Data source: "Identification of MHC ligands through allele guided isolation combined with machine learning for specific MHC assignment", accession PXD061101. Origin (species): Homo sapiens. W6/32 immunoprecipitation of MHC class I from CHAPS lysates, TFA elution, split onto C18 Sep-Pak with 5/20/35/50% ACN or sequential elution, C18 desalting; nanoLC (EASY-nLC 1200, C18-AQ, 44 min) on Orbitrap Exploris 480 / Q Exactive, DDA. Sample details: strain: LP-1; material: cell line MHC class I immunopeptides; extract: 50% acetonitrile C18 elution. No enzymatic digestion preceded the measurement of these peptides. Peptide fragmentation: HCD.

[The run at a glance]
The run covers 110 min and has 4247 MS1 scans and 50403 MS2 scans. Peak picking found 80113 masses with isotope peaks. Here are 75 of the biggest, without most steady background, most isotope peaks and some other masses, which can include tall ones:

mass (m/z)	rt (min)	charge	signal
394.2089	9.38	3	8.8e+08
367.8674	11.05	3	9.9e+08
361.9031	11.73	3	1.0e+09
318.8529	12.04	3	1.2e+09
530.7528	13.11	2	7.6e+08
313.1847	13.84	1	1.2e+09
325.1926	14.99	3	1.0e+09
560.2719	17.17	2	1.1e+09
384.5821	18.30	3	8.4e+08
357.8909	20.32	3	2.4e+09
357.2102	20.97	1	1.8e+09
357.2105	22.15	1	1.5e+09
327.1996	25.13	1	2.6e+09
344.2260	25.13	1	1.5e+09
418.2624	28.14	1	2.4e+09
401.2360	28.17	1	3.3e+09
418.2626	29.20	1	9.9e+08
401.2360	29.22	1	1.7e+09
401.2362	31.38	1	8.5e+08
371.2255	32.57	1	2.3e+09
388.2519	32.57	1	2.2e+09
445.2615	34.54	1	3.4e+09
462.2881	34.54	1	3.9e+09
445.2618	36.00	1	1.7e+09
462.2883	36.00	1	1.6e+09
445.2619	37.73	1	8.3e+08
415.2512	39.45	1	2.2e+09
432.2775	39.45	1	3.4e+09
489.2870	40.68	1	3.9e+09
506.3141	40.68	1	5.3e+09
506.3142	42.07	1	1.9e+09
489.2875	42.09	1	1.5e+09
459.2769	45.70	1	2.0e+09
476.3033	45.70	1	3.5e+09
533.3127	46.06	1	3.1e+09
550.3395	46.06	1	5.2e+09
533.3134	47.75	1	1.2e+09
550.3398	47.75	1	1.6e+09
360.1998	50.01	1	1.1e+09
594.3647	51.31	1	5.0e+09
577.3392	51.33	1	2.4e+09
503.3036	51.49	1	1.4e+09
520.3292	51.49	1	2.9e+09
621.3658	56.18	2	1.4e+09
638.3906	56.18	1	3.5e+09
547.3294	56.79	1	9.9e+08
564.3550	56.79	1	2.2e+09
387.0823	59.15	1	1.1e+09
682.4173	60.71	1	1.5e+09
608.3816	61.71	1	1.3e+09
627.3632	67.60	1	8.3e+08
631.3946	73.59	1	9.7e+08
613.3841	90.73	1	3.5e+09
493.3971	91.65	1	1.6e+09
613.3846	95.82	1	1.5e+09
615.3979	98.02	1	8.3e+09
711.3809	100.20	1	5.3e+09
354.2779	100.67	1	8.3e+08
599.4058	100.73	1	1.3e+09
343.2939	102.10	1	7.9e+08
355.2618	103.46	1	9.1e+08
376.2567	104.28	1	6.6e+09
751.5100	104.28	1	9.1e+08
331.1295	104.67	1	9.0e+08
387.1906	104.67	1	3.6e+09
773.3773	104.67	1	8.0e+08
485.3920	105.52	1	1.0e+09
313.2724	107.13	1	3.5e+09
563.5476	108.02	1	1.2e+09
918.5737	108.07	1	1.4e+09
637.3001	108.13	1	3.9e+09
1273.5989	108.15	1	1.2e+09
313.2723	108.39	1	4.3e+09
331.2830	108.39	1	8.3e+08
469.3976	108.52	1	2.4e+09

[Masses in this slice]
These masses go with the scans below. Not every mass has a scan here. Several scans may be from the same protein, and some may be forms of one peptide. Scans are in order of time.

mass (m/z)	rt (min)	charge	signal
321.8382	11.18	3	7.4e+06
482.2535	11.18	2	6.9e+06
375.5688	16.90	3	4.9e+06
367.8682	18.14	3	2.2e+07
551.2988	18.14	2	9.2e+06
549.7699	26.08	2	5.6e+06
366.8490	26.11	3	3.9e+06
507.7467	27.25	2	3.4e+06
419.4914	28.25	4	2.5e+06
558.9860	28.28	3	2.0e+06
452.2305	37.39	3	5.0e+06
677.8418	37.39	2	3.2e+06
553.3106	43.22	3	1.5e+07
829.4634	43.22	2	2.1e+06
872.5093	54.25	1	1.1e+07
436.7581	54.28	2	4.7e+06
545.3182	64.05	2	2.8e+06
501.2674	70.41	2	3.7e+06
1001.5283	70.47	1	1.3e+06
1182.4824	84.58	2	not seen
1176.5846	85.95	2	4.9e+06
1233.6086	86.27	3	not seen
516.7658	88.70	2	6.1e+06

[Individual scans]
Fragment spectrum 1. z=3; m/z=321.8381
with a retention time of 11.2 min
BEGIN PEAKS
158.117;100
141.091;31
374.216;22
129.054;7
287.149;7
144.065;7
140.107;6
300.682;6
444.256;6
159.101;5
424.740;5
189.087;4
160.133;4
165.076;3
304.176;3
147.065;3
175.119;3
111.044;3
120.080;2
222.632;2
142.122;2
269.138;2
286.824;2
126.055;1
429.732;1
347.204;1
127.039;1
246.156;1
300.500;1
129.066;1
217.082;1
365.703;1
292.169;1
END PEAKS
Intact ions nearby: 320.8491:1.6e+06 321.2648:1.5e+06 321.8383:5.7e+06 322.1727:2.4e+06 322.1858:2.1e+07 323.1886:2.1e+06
Identified fragments: y1 (175.119); y2 (246.156); y3 (347.204); y4 (444.256); y4(2+) (222.632); y5(2+) (300.682); y6(2+) (374.216); y7(2+) (424.740); b2 (217.082); y5-NH3(2+) (292.169); y6-NH3(2+) (365.703); a2 (189.087); immonium F (120.080)
Top hit: DTFRPTAR (confidence 99%)
Protein: Mediator of RNA polymerase II transcription subunit 23 (MED23, Q9ULK4)

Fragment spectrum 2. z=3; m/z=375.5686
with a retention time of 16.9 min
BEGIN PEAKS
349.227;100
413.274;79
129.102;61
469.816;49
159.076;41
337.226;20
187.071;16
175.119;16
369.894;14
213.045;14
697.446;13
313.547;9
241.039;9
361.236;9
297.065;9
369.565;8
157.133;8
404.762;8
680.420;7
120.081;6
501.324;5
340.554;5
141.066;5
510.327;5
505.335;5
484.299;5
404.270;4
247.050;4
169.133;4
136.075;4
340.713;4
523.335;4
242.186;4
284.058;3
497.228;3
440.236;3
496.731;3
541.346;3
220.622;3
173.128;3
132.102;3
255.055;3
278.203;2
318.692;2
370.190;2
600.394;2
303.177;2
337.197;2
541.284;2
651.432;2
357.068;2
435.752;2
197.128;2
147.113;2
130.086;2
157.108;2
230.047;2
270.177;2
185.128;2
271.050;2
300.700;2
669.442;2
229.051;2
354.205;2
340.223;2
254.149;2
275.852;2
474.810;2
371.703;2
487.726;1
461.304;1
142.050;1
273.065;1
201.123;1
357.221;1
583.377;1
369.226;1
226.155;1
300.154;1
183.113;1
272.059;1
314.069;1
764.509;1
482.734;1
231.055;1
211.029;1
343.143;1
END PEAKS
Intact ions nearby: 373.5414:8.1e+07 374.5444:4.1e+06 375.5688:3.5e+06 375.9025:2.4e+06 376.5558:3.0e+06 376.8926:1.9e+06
Identified fragments: y1 (175.119); y4 (501.324); y5 (600.394); y5(2+) (300.700); y6 (697.446); y6(2+) (349.227); y7(2+) (413.274); y7(3+) (275.852); y8(2+) (469.816); y8(3+) (313.547); y9(2+) (505.335); y9(3+) (337.226); b2 (187.071); b3 (300.154); y1-H2O (157.108); y4-NH3 (484.299); y6-NH3 (680.420); y6-NH3(2+) (340.713); y7-NH3(2+) (404.762); y8-NH3(2+) (461.304); b5-H2O(2+) (254.149); a2 (159.076); precursor-H2O(3+) (369.565); precursor-NH3(3+) (369.894); int AI-CO (157.133); int PV-CO (169.133); int AI (185.128); int PV (197.128); int KP (226.155); int IK (242.186); int PVGIR (523.335)
Top hit: DAIKPVGIRR (confidence 99%)
Protein: Cadherin-2 (CDH2, P19022)

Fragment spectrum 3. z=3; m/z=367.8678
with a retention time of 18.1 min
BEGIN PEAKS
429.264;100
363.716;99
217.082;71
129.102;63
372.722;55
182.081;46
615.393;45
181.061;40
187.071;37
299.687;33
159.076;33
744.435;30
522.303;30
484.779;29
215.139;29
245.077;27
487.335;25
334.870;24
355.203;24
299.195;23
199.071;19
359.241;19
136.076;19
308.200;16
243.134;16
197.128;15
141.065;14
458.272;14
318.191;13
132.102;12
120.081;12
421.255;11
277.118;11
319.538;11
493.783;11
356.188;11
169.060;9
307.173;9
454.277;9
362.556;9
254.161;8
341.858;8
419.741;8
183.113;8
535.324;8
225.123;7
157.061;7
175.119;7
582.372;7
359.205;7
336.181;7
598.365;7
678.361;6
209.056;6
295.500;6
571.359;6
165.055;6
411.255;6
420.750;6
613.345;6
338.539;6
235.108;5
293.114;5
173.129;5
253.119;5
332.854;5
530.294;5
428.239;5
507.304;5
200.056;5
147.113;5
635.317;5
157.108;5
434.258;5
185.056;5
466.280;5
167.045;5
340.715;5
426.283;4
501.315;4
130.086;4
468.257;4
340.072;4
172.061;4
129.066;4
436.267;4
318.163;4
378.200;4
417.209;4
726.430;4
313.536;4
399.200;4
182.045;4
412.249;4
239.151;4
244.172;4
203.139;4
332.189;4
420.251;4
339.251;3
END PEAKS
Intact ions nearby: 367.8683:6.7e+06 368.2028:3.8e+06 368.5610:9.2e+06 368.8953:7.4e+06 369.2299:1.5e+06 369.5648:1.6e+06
Identified fragments: y1 (132.102); y2 (203.139); y3 (359.241); y4 (487.335); y4(2+) (244.172); y5 (615.393); y5(2+) (308.200); y6 (744.435); y6(2+) (372.722); y7(2+) (429.264); y8(2+) (493.783); b2 (245.077); y5-NH3 (598.365); y5-NH3(2+) (299.687); y6-H2O (726.430); y6-H2O(2+) (363.716); y7-NH3(2+) (420.750); y8-H2O(2+) (484.779); a2 (217.082); int EL-CO (215.139); int EL-H2O (225.123); int EL (243.134)
Top hit: DELEQKRAL (confidence 99%)
Protein: tRNA selenocysteine 1-associated protein 1 (TRNAU1AP, Q9NX07)
Probably mixed in: RPLSKTVRF [z=3] - b2 (254.161); y3 (421.255); b4 (454.277); y4 (522.303); b5 (582.372)

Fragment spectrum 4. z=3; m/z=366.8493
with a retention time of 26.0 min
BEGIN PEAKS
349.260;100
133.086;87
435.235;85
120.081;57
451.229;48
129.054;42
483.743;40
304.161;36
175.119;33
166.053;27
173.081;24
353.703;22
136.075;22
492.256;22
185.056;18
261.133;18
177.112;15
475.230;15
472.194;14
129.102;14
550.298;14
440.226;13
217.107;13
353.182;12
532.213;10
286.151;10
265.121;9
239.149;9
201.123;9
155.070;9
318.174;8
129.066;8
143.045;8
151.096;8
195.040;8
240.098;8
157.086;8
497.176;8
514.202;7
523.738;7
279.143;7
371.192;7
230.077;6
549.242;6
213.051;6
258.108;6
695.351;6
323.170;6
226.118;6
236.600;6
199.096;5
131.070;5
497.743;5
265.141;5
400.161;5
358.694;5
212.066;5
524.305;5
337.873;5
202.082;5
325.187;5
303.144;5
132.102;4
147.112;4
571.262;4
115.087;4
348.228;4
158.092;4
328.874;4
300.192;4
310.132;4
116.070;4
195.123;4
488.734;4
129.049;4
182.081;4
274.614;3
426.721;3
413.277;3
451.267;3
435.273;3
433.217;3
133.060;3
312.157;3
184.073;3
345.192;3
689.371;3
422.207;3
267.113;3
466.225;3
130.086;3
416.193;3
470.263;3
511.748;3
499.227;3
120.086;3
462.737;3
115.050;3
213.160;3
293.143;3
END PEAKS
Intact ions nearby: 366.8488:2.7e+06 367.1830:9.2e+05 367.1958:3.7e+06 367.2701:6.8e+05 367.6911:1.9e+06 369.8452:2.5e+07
Identified fragments: y1 (175.119); y2 (304.161); y3 (451.229); y3(2+) (226.118); y4 (550.298); y5(2+) (353.703); y6(2+) (435.235); y7(2+) (492.256); b2 (230.077); b4 (549.242); y1-NH3 (158.092); y2-H2O (286.151); y3-H2O (433.217); y5-NH3 (689.371); y5-NH3(2+) (345.192); y6-NH3(2+) (426.721); y7-NH3(2+) (483.743); b2-H2O (212.066); b2-NH3 (213.051); b4-NH3 (532.213); a2 (202.082); immonium F (120.081); immonium Y (136.075)
Top hit: DNYRVFER (confidence 99%)
Protein: Endoplasmic reticulum resident protein 44 (ERP44, Q9BS26)

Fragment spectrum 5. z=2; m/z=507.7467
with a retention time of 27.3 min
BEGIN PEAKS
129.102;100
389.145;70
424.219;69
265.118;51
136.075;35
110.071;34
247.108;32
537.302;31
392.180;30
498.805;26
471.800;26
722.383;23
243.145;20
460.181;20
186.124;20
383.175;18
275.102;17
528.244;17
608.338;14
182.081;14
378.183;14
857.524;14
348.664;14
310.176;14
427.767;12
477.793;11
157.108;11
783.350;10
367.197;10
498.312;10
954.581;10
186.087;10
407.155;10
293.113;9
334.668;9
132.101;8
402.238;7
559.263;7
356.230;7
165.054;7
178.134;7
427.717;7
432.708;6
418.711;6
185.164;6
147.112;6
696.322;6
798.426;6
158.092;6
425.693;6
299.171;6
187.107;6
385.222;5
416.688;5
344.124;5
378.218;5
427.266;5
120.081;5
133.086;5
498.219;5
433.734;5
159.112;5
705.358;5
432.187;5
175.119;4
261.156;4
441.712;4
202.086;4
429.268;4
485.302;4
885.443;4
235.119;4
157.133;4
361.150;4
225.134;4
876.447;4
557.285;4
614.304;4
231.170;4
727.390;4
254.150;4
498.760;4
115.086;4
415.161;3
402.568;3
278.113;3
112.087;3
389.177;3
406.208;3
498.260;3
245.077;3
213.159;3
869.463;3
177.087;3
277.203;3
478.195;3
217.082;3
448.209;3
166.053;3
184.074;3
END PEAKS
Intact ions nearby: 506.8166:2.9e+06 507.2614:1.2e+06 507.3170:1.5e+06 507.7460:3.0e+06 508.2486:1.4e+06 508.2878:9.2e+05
Identified fragments: y1 (182.081); y2 (310.176); y3 (367.197); y4 (424.219); y5 (537.302); y6 (608.338); y7 (722.383); y8 (885.443); b2 (293.113); b3 (407.155); b4 (478.195); y4-H2O (406.208); y7-NH3 (705.358); b2-H2O (275.102); b3-H2O (389.145); b4-H2O (460.181); a2 (265.118); int GGK (243.145); int NAI (299.171); int IGGK (356.230); immonium Y (136.075)
Top hit: EYNAIGGKY (confidence 99%)
Protein: Farnesyl pyrophosphate synthase (FDPS, P14324)

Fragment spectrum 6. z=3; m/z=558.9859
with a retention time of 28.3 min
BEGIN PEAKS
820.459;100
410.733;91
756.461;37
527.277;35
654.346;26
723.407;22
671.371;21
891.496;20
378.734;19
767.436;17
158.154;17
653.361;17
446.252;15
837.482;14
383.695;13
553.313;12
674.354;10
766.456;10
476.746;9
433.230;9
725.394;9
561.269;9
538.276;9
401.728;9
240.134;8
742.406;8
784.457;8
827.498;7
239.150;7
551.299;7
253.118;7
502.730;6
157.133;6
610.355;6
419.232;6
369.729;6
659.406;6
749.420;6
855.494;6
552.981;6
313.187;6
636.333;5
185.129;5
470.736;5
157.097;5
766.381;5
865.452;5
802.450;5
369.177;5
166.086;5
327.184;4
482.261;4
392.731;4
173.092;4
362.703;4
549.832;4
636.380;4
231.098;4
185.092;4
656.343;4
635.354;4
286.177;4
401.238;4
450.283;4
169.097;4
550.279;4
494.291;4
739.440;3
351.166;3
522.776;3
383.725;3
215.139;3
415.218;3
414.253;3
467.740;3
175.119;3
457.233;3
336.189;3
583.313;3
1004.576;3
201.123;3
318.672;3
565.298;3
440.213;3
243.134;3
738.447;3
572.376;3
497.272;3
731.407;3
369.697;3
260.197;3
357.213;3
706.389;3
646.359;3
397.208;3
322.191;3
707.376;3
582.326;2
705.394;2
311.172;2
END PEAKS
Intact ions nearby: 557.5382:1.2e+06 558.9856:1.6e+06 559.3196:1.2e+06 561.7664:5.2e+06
Identified fragments: y2 (260.197); y5 (636.380); y6 (723.407); y7 (820.459); y7(2+) (410.733); y8 (891.496); y8(2+) (446.252); y9 (1004.576); b6 (671.371); b6(2+) (336.189); b7 (784.457); b7(2+) (392.731); b8 (855.494); y5-CH4SO (572.376); y6-CH4SO (659.406); y6-H2O (705.394); y7-H2O (802.450); y7-CH4SO(2+) (378.734); y7-H2O(2+) (401.728); y8-CH4SO(2+) (414.253); b2-H2O (239.150); b2-NH3 (240.134); b3-NH3 (369.177); b3-NH3(2+) (185.092); b4-NH3 (482.261); b5-H2O (582.326); b5-NH3 (583.313); b6-H2O (653.361); b6-NH3 (654.346); b6-H2O(2+) (327.184); b7-NH3 (767.436); b7-H2O(2+) (383.725); b8-H2O (837.482); a7 (756.461); a8 (827.498); precursor-H2O(3+) (552.981); precursor-NH3(3+) (553.313); int AL-CO (157.133); int AP (169.097); int TA (173.092); int AL (185.129); int IT (215.139); int EI (243.134); int ITA (286.177); int TALA (357.213); int EITA (415.218); int PSTM[+15.9949]K (561.269); int PSTM[+15.9949]KI (674.354)
Top hit: QKEITALAPSTM[+15.9949]KIK (confidence 90%)
Protein: Actin, cytoplasmic 2 (ACTG1, P63261) (or a close relative)

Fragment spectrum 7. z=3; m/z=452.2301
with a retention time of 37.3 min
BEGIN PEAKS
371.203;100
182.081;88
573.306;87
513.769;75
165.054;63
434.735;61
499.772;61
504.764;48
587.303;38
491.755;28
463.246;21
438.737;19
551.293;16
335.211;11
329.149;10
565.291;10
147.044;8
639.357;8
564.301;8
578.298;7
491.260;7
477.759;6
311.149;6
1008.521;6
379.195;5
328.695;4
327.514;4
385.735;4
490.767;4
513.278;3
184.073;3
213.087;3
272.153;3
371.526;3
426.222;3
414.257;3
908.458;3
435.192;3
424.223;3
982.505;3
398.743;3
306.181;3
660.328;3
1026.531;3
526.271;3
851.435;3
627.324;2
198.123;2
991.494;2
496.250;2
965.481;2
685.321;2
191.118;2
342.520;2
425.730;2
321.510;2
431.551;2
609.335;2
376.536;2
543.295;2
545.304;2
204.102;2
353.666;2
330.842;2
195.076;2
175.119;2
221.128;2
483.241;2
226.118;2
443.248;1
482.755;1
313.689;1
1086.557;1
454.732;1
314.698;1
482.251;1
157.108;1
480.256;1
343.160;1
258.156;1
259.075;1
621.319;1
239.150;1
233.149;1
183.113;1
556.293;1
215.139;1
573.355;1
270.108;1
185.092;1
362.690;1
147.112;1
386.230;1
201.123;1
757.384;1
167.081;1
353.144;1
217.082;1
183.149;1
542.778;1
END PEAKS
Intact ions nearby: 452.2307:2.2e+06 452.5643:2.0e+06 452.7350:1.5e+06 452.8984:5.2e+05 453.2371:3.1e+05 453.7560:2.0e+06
Identified fragments: y1 (182.081); y2 (329.149); b2 (258.156); b3 (414.257); b4 (543.295); b4(2+) (272.153); b5(2+) (328.695); b7(2+) (434.735); b8(2+) (463.246); b9 (1026.531); b9(2+) (513.769); b10(2+) (587.303); b4-NH3 (526.271); b5-NH3 (639.357); b7-NH3 (851.435); b7-H2O(2+) (425.730); b7-NH3(2+) (426.222); b8-NH3 (908.458); b8-NH3(2+) (454.732); b9-H2O (1008.521); b9-H2O(2+) (504.764); b10-H2O(2+) (578.298); int PD-CO (185.092); int PD (213.087); int PDG (270.108)
Top hit: RTRELPDGTFY (confidence 99%)
Protein: Endoribonuclease Dicer (DICER1, Q9UPY3)

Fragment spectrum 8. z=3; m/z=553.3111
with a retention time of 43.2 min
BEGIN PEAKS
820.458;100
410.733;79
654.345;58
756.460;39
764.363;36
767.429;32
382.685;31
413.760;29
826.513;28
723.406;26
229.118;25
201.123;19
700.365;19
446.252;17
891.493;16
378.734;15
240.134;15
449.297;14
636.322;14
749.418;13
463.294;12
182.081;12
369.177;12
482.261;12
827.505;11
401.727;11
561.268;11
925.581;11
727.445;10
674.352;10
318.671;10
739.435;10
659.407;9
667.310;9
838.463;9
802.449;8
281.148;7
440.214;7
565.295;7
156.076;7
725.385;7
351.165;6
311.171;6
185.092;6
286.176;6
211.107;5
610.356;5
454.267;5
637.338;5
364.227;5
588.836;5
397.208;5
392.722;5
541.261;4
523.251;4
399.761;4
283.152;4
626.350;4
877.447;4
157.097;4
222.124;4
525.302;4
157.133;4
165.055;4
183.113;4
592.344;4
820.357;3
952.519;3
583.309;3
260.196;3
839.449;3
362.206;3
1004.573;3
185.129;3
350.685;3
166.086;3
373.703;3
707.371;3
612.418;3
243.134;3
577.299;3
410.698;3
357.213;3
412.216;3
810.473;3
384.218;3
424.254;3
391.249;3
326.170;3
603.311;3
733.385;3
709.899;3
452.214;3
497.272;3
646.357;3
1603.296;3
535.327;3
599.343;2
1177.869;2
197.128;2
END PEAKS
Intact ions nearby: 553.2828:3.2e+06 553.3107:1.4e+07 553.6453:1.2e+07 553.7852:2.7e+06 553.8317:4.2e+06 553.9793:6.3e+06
Compared with scan 6, the neutral mass is about 17.02 Da lighter. The peaks in common include scan 6's y2, y6, y7, y7(2+), y8, y8(2+) and y9. Moved by the same mass, divided by the ion's charge: that scan's b6 to 654.345, b7 to 767.429, b7(2+) to 384.218, b8 to 838.463.
Identified fragments: y2 (260.196); y4 (535.327); y6 (723.406); y6(2+) (362.206); y7 (820.458); y7(2+) (410.733); y8 (891.493); y8(2+) (446.252); y9 (1004.573); y11(2+) (588.836); y13(2+) (709.899); b2 (240.134); b3 (369.177); b3(2+) (185.092); b4 (482.261); b5 (583.309); b6 (654.345); b7 (767.429); b7(2+) (384.218); b8 (838.463); y6-CH4SO (659.407); y7-CH4SO (756.460); y7-H2O (802.449); y7-CH4SO(2+) (378.734); y7-H2O(2+) (401.727); b2-H2O (222.124); b3-H2O (351.165); b5-H2O (565.295); b5-H2O(2+) (283.152); b6-H2O(2+) (318.671); b7-H2O (749.418); a4 (454.267); a6 (626.350); a7 (739.435); a8 (810.473); int AL-CO (157.133); int AL (185.129); int EI (243.134); int ITA (286.176); int TALA (357.213); int PSTM[+15.9949]K (561.268); int PSTM[+15.9949]KI (674.352)
Top hit: [-17.0265]-QKEITALAPSTM[+15.9949]KIK (confidence 99%)
Protein: Actin, cytoplasmic 2 (ACTG1, P63261) (or a close relative)

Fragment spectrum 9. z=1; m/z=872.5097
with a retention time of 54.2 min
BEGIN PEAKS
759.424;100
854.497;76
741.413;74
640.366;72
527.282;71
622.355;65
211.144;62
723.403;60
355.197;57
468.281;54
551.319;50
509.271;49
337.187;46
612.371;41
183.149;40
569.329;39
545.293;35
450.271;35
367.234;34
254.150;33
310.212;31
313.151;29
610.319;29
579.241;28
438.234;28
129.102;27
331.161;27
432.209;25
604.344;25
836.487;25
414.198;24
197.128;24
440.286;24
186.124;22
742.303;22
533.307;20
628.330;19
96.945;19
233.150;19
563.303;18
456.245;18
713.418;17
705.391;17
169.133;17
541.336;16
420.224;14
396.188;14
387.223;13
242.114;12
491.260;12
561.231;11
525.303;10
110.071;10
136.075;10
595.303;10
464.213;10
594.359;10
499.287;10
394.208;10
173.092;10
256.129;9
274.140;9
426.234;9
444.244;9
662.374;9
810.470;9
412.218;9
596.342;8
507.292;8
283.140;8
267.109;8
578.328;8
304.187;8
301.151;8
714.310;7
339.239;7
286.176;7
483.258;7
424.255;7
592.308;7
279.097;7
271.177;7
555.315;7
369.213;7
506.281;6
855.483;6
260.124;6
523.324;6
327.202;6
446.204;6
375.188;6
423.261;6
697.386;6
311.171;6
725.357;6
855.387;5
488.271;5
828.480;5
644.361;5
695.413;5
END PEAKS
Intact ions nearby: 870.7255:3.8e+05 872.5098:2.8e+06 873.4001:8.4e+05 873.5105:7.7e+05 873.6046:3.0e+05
Identified fragments: y2 (233.150); y3 (304.187); y5 (506.281); y6 (563.303); y7 (662.374); y8 (759.424); b2 (211.144); b3 (310.212); b4 (367.234); b5 (468.281); b6 (569.329); b7 (640.366); b8 (741.413); y3-H2O (286.176); y4-H2O (387.223); y5-H2O (488.271); y6-H2O (545.293); y7-H2O (644.361); b5-H2O (450.271); b6-H2O (551.319); b7-H2O (622.355); b8-H2O (723.403); a2 (183.149); a4 (339.239); a5 (440.286); a6 (541.336); a7 (612.371); a8 (713.418); precursor-H2O (854.497); precursor-NH3 (855.483); int PV-CO (169.133); int TA (173.092); int PV (197.128); int GTT-H2O (242.114); int PVG (254.150); int TTA-H2O (256.129); int GTT (260.124); int TTA (274.140); int GTTA (331.161); int PVGT (355.197); int TTAT (375.188); int PVGTT (456.245); int PVGTTA (527.282)
Top hit: LPVGTTATL (confidence 99%)
Protein: Very-long-chain enoyl-CoA reductase (TECR, Q9NZ01)

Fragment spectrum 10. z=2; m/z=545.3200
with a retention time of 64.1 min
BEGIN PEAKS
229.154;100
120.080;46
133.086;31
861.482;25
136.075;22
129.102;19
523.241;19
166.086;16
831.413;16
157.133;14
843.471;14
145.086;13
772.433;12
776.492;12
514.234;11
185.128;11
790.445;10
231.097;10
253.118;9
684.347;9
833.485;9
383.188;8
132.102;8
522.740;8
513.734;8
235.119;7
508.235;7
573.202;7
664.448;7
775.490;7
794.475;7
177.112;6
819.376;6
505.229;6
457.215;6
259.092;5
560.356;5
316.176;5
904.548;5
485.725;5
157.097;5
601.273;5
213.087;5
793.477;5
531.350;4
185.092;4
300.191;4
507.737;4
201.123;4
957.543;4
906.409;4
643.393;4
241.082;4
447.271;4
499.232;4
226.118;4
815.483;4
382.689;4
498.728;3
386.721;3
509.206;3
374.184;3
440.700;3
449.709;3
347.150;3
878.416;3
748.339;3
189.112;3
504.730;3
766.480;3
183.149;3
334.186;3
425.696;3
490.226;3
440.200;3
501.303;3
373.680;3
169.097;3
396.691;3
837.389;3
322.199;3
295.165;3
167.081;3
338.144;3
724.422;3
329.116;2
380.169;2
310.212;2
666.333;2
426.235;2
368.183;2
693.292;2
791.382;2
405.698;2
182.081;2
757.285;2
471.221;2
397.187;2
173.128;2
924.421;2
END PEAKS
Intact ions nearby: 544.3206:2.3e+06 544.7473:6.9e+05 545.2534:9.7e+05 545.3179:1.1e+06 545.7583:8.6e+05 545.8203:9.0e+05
Identified fragments: y1 (132.102); y2 (229.154); y3 (300.191); b2 (235.119); b3 (334.186); b4 (447.271); b5 (560.356); b7 (790.445); b8 (861.482); b3-H2O (316.176); b6-H2O (643.393); b6-H2O(2+) (322.199); b7-H2O (772.433); b7-H2O(2+) (386.721); b8-H2O (843.471); a8 (833.485); int PVL (310.212)
Top hit: HPVLLTEAPL (confidence 99%)
Protein: Actin, cytoplasmic 2 (ACTG1, P63261) (or a close relative)

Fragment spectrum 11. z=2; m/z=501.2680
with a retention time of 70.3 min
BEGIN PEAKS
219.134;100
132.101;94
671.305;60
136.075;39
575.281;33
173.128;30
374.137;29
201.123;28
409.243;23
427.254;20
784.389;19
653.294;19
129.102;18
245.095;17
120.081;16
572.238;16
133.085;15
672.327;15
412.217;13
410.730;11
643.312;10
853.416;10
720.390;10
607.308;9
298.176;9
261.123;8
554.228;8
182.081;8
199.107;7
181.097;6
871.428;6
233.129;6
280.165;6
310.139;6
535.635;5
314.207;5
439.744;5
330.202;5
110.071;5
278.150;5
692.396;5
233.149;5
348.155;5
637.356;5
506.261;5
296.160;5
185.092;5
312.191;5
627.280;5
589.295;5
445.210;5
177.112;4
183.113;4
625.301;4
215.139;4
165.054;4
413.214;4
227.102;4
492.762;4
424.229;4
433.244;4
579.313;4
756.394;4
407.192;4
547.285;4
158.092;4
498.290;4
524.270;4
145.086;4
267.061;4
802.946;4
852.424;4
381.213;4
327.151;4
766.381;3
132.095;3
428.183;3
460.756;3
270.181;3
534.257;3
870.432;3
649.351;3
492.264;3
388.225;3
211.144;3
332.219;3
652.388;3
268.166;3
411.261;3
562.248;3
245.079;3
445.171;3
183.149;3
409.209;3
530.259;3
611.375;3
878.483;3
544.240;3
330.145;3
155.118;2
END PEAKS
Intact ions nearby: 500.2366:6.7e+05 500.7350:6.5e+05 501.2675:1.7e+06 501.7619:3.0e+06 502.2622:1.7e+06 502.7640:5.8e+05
Identified fragments: y1 (132.101); y2 (233.149); y3 (330.202); y4 (427.254); b2 (261.123); b3 (348.155); b5 (575.281); b6 (672.327); b8 (870.432); y2-H2O (215.139); y3-H2O (312.191); y4-H2O (409.243); y5-NH3 (524.270); y6-NH3 (637.356); b3-H2O (330.145); b8-H2O (852.424); a2 (233.129); a5 (547.285); precursor-H2O(2+) (492.264); int PPT-H2O (278.150); int PSI-H2O (280.165); int PPT (296.160); int PSI (298.176); int PSIN (412.217); immonium Y (136.075)
Top hit: YPSINPPTL (confidence 80%) or PPDPPAPPTL (confidence 10%)
Another sequence also explains some of the peaks.

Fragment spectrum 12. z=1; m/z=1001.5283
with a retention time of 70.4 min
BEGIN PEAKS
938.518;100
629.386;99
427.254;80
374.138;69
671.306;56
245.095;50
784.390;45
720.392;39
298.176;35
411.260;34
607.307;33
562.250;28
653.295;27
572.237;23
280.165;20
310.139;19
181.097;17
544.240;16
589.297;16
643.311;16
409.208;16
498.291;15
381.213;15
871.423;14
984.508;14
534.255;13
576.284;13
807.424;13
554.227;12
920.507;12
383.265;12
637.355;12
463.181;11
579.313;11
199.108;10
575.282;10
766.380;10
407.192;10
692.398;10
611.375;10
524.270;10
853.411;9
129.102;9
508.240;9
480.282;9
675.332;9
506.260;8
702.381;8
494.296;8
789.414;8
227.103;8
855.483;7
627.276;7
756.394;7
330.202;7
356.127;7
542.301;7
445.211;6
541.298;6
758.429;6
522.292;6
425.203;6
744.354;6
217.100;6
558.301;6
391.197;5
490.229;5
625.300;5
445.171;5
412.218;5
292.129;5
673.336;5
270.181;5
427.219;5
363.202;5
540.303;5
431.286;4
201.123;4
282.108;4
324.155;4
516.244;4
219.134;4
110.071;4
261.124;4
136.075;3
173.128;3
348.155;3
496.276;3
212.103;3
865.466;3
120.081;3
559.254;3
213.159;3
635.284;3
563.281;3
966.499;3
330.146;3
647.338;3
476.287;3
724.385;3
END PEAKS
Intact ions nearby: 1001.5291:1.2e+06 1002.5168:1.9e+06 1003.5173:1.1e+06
Identified fragments: y3 (330.202); y4 (427.254); y5 (498.291); y7 (692.398); y8 (807.424); b3 (310.139); b4 (407.192); b6 (575.282); y5-H2O (480.282); y8-H2O (789.414); precursor-NH3 (984.508)
Top hit: PPDPPAPPTL (confidence 70%) or PPDPPAPPTI (confidence 20%)
These differ only by I and L, which have the same mass.
Protein: Protein CNPPD1 (CNPPD1, Q9BV87) (or a close relative)

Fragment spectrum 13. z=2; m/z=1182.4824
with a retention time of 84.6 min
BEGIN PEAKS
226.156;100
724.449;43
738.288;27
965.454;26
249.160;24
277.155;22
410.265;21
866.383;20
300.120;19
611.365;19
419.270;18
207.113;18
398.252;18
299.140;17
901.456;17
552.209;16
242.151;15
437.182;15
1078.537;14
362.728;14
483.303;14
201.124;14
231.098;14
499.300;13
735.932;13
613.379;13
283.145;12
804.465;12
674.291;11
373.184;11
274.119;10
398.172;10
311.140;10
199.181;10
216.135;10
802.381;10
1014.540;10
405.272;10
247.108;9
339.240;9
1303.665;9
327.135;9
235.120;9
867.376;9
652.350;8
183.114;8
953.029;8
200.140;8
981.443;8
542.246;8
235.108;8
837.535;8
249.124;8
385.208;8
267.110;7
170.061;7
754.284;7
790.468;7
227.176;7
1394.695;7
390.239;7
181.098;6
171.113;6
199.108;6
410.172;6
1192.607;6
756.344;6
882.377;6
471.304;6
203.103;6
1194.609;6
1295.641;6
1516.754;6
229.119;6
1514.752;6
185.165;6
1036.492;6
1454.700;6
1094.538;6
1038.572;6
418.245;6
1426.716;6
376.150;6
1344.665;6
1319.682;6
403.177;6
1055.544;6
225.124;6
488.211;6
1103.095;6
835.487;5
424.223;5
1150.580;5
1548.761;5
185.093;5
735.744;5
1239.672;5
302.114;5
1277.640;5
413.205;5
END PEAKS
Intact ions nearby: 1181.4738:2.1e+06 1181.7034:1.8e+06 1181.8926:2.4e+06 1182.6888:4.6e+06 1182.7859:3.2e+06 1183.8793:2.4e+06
Identified fragments: none made
Top hit: unassigned

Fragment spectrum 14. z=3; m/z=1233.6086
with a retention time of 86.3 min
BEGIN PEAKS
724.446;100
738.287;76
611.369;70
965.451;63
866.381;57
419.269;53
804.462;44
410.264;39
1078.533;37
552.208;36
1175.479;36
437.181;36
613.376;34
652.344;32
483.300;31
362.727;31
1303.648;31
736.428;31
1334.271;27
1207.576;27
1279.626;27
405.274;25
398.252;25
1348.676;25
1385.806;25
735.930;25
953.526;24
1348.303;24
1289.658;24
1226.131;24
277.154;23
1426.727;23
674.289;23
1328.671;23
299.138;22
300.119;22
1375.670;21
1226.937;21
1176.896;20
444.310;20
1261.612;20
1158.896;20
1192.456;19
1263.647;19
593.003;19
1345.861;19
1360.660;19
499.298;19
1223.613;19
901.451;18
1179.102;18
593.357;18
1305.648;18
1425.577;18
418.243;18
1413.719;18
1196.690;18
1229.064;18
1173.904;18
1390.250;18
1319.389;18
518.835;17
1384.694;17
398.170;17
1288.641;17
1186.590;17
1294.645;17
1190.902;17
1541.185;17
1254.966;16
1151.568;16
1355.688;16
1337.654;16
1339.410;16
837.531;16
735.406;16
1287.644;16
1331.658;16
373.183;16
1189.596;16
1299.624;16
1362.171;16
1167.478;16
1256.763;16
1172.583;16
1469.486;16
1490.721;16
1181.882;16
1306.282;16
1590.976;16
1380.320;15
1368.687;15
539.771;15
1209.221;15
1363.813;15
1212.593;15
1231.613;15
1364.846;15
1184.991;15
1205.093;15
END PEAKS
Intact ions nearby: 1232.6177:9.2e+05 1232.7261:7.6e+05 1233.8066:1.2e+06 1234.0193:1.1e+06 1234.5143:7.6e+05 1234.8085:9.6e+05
Identified fragments: none made
Top hit: no peptide assigned

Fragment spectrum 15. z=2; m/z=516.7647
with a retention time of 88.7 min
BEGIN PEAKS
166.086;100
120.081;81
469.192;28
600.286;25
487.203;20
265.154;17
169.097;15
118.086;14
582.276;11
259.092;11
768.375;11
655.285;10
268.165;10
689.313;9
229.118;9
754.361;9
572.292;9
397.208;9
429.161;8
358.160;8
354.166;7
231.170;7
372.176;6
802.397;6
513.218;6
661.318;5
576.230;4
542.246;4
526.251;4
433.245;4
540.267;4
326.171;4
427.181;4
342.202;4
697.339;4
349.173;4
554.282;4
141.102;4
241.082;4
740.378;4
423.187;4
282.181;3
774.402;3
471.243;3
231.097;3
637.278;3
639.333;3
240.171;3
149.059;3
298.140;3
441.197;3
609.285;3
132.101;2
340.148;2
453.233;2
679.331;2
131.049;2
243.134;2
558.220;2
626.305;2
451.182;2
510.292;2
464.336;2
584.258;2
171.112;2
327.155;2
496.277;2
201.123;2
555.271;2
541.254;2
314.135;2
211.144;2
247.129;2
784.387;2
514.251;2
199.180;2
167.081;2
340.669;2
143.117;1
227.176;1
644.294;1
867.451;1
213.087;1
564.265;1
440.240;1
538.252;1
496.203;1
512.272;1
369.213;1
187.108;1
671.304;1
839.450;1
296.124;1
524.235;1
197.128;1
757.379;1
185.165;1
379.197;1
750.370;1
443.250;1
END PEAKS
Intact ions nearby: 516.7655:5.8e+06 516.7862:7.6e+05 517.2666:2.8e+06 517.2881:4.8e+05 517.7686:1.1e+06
Identified fragments: y1 (166.086); y2 (265.154); y4 (433.245); b2 (259.092); b3 (372.176); b4 (487.203); b5 (600.286); b6 (697.339); b7 (768.375); b8 (867.451); b2-H2O (241.082); b3-H2O (354.166); b4-H2O (469.192); b5-H2O (582.276); b6-H2O (679.331); b7-H2O (750.370); a2 (231.097); a5 (572.292); a7 (740.378); a8 (839.450); int PA-CO (141.102); int AV-CO (143.117); int PA (169.097); int AV (171.112); int LD-CO (201.123); int LP (211.144); int LD (229.118); int EL (243.134); int PAV (268.165); int LPA (282.181); int DLP (326.171); int ELD-H2O (340.148); int LDL (342.202); int ELD (358.160); int DLPA (397.208); int ELDL (471.243); immonium F (120.081)
Top hit: EELDLPAVF (confidence 99%)
Protein: Farnesyl pyrophosphate synthase (FDPS, P14324)

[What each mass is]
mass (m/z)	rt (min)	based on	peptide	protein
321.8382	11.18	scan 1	DTFRPTAR	MED23
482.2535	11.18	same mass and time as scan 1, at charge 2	DTFRPTAR	MED23
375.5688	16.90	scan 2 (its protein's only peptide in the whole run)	DAIKPVGIRR	CDH2 (rests on one peptide)
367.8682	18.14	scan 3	DELEQKRAL	TRNAU1AP
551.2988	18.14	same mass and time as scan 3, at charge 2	DELEQKRAL	TRNAU1AP
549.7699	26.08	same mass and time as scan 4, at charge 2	DNYRVFER	ERP44
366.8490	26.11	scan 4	DNYRVFER	ERP44
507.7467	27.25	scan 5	EYNAIGGKY	FDPS
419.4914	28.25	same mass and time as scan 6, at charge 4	QKEITALAPSTM[+15.9949]KIK	ACTG1 (or a close relative)
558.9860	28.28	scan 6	QKEITALAPSTM[+15.9949]KIK	ACTG1 (or a close relative)
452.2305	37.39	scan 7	RTRELPDGTFY	DICER1
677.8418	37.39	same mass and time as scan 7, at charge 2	RTRELPDGTFY	DICER1
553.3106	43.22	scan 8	[-17.0265]-QKEITALAPSTM[+15.9949]KIK	ACTG1 (or a close relative)
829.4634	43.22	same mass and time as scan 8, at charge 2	[-17.0265]-QKEITALAPSTM[+15.9949]KIK	ACTG1 (or a close relative)
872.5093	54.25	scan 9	LPVGTTATL	TECR
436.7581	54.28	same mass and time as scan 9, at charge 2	LPVGTTATL	TECR
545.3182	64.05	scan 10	HPVLLTEAPL	ACTG1 (or a close relative)
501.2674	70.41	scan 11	YPSINPPTL (uncertain)	-
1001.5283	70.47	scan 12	PPDPPAPPTL (I or L uncertain)	CNPPD1 (or a close relative)
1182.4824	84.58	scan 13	unknown	-
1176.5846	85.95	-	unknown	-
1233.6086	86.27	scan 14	unknown	-
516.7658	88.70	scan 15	EELDLPAVF	FDPS

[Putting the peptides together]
- Scans 5 and 15: 2 peptides of Farnesyl pyrophosphate synthase (FDPS, P14324). These scans cover residues 116-124 and 372-380 of its 419 residues.
- Scans 6, 8 and 10: 2 peptides of Actin, cytoplasmic 2 (ACTG1, P63261). These scans cover residues 101-110 and 314-328 of its 375 residues. Each could also come from a close relative.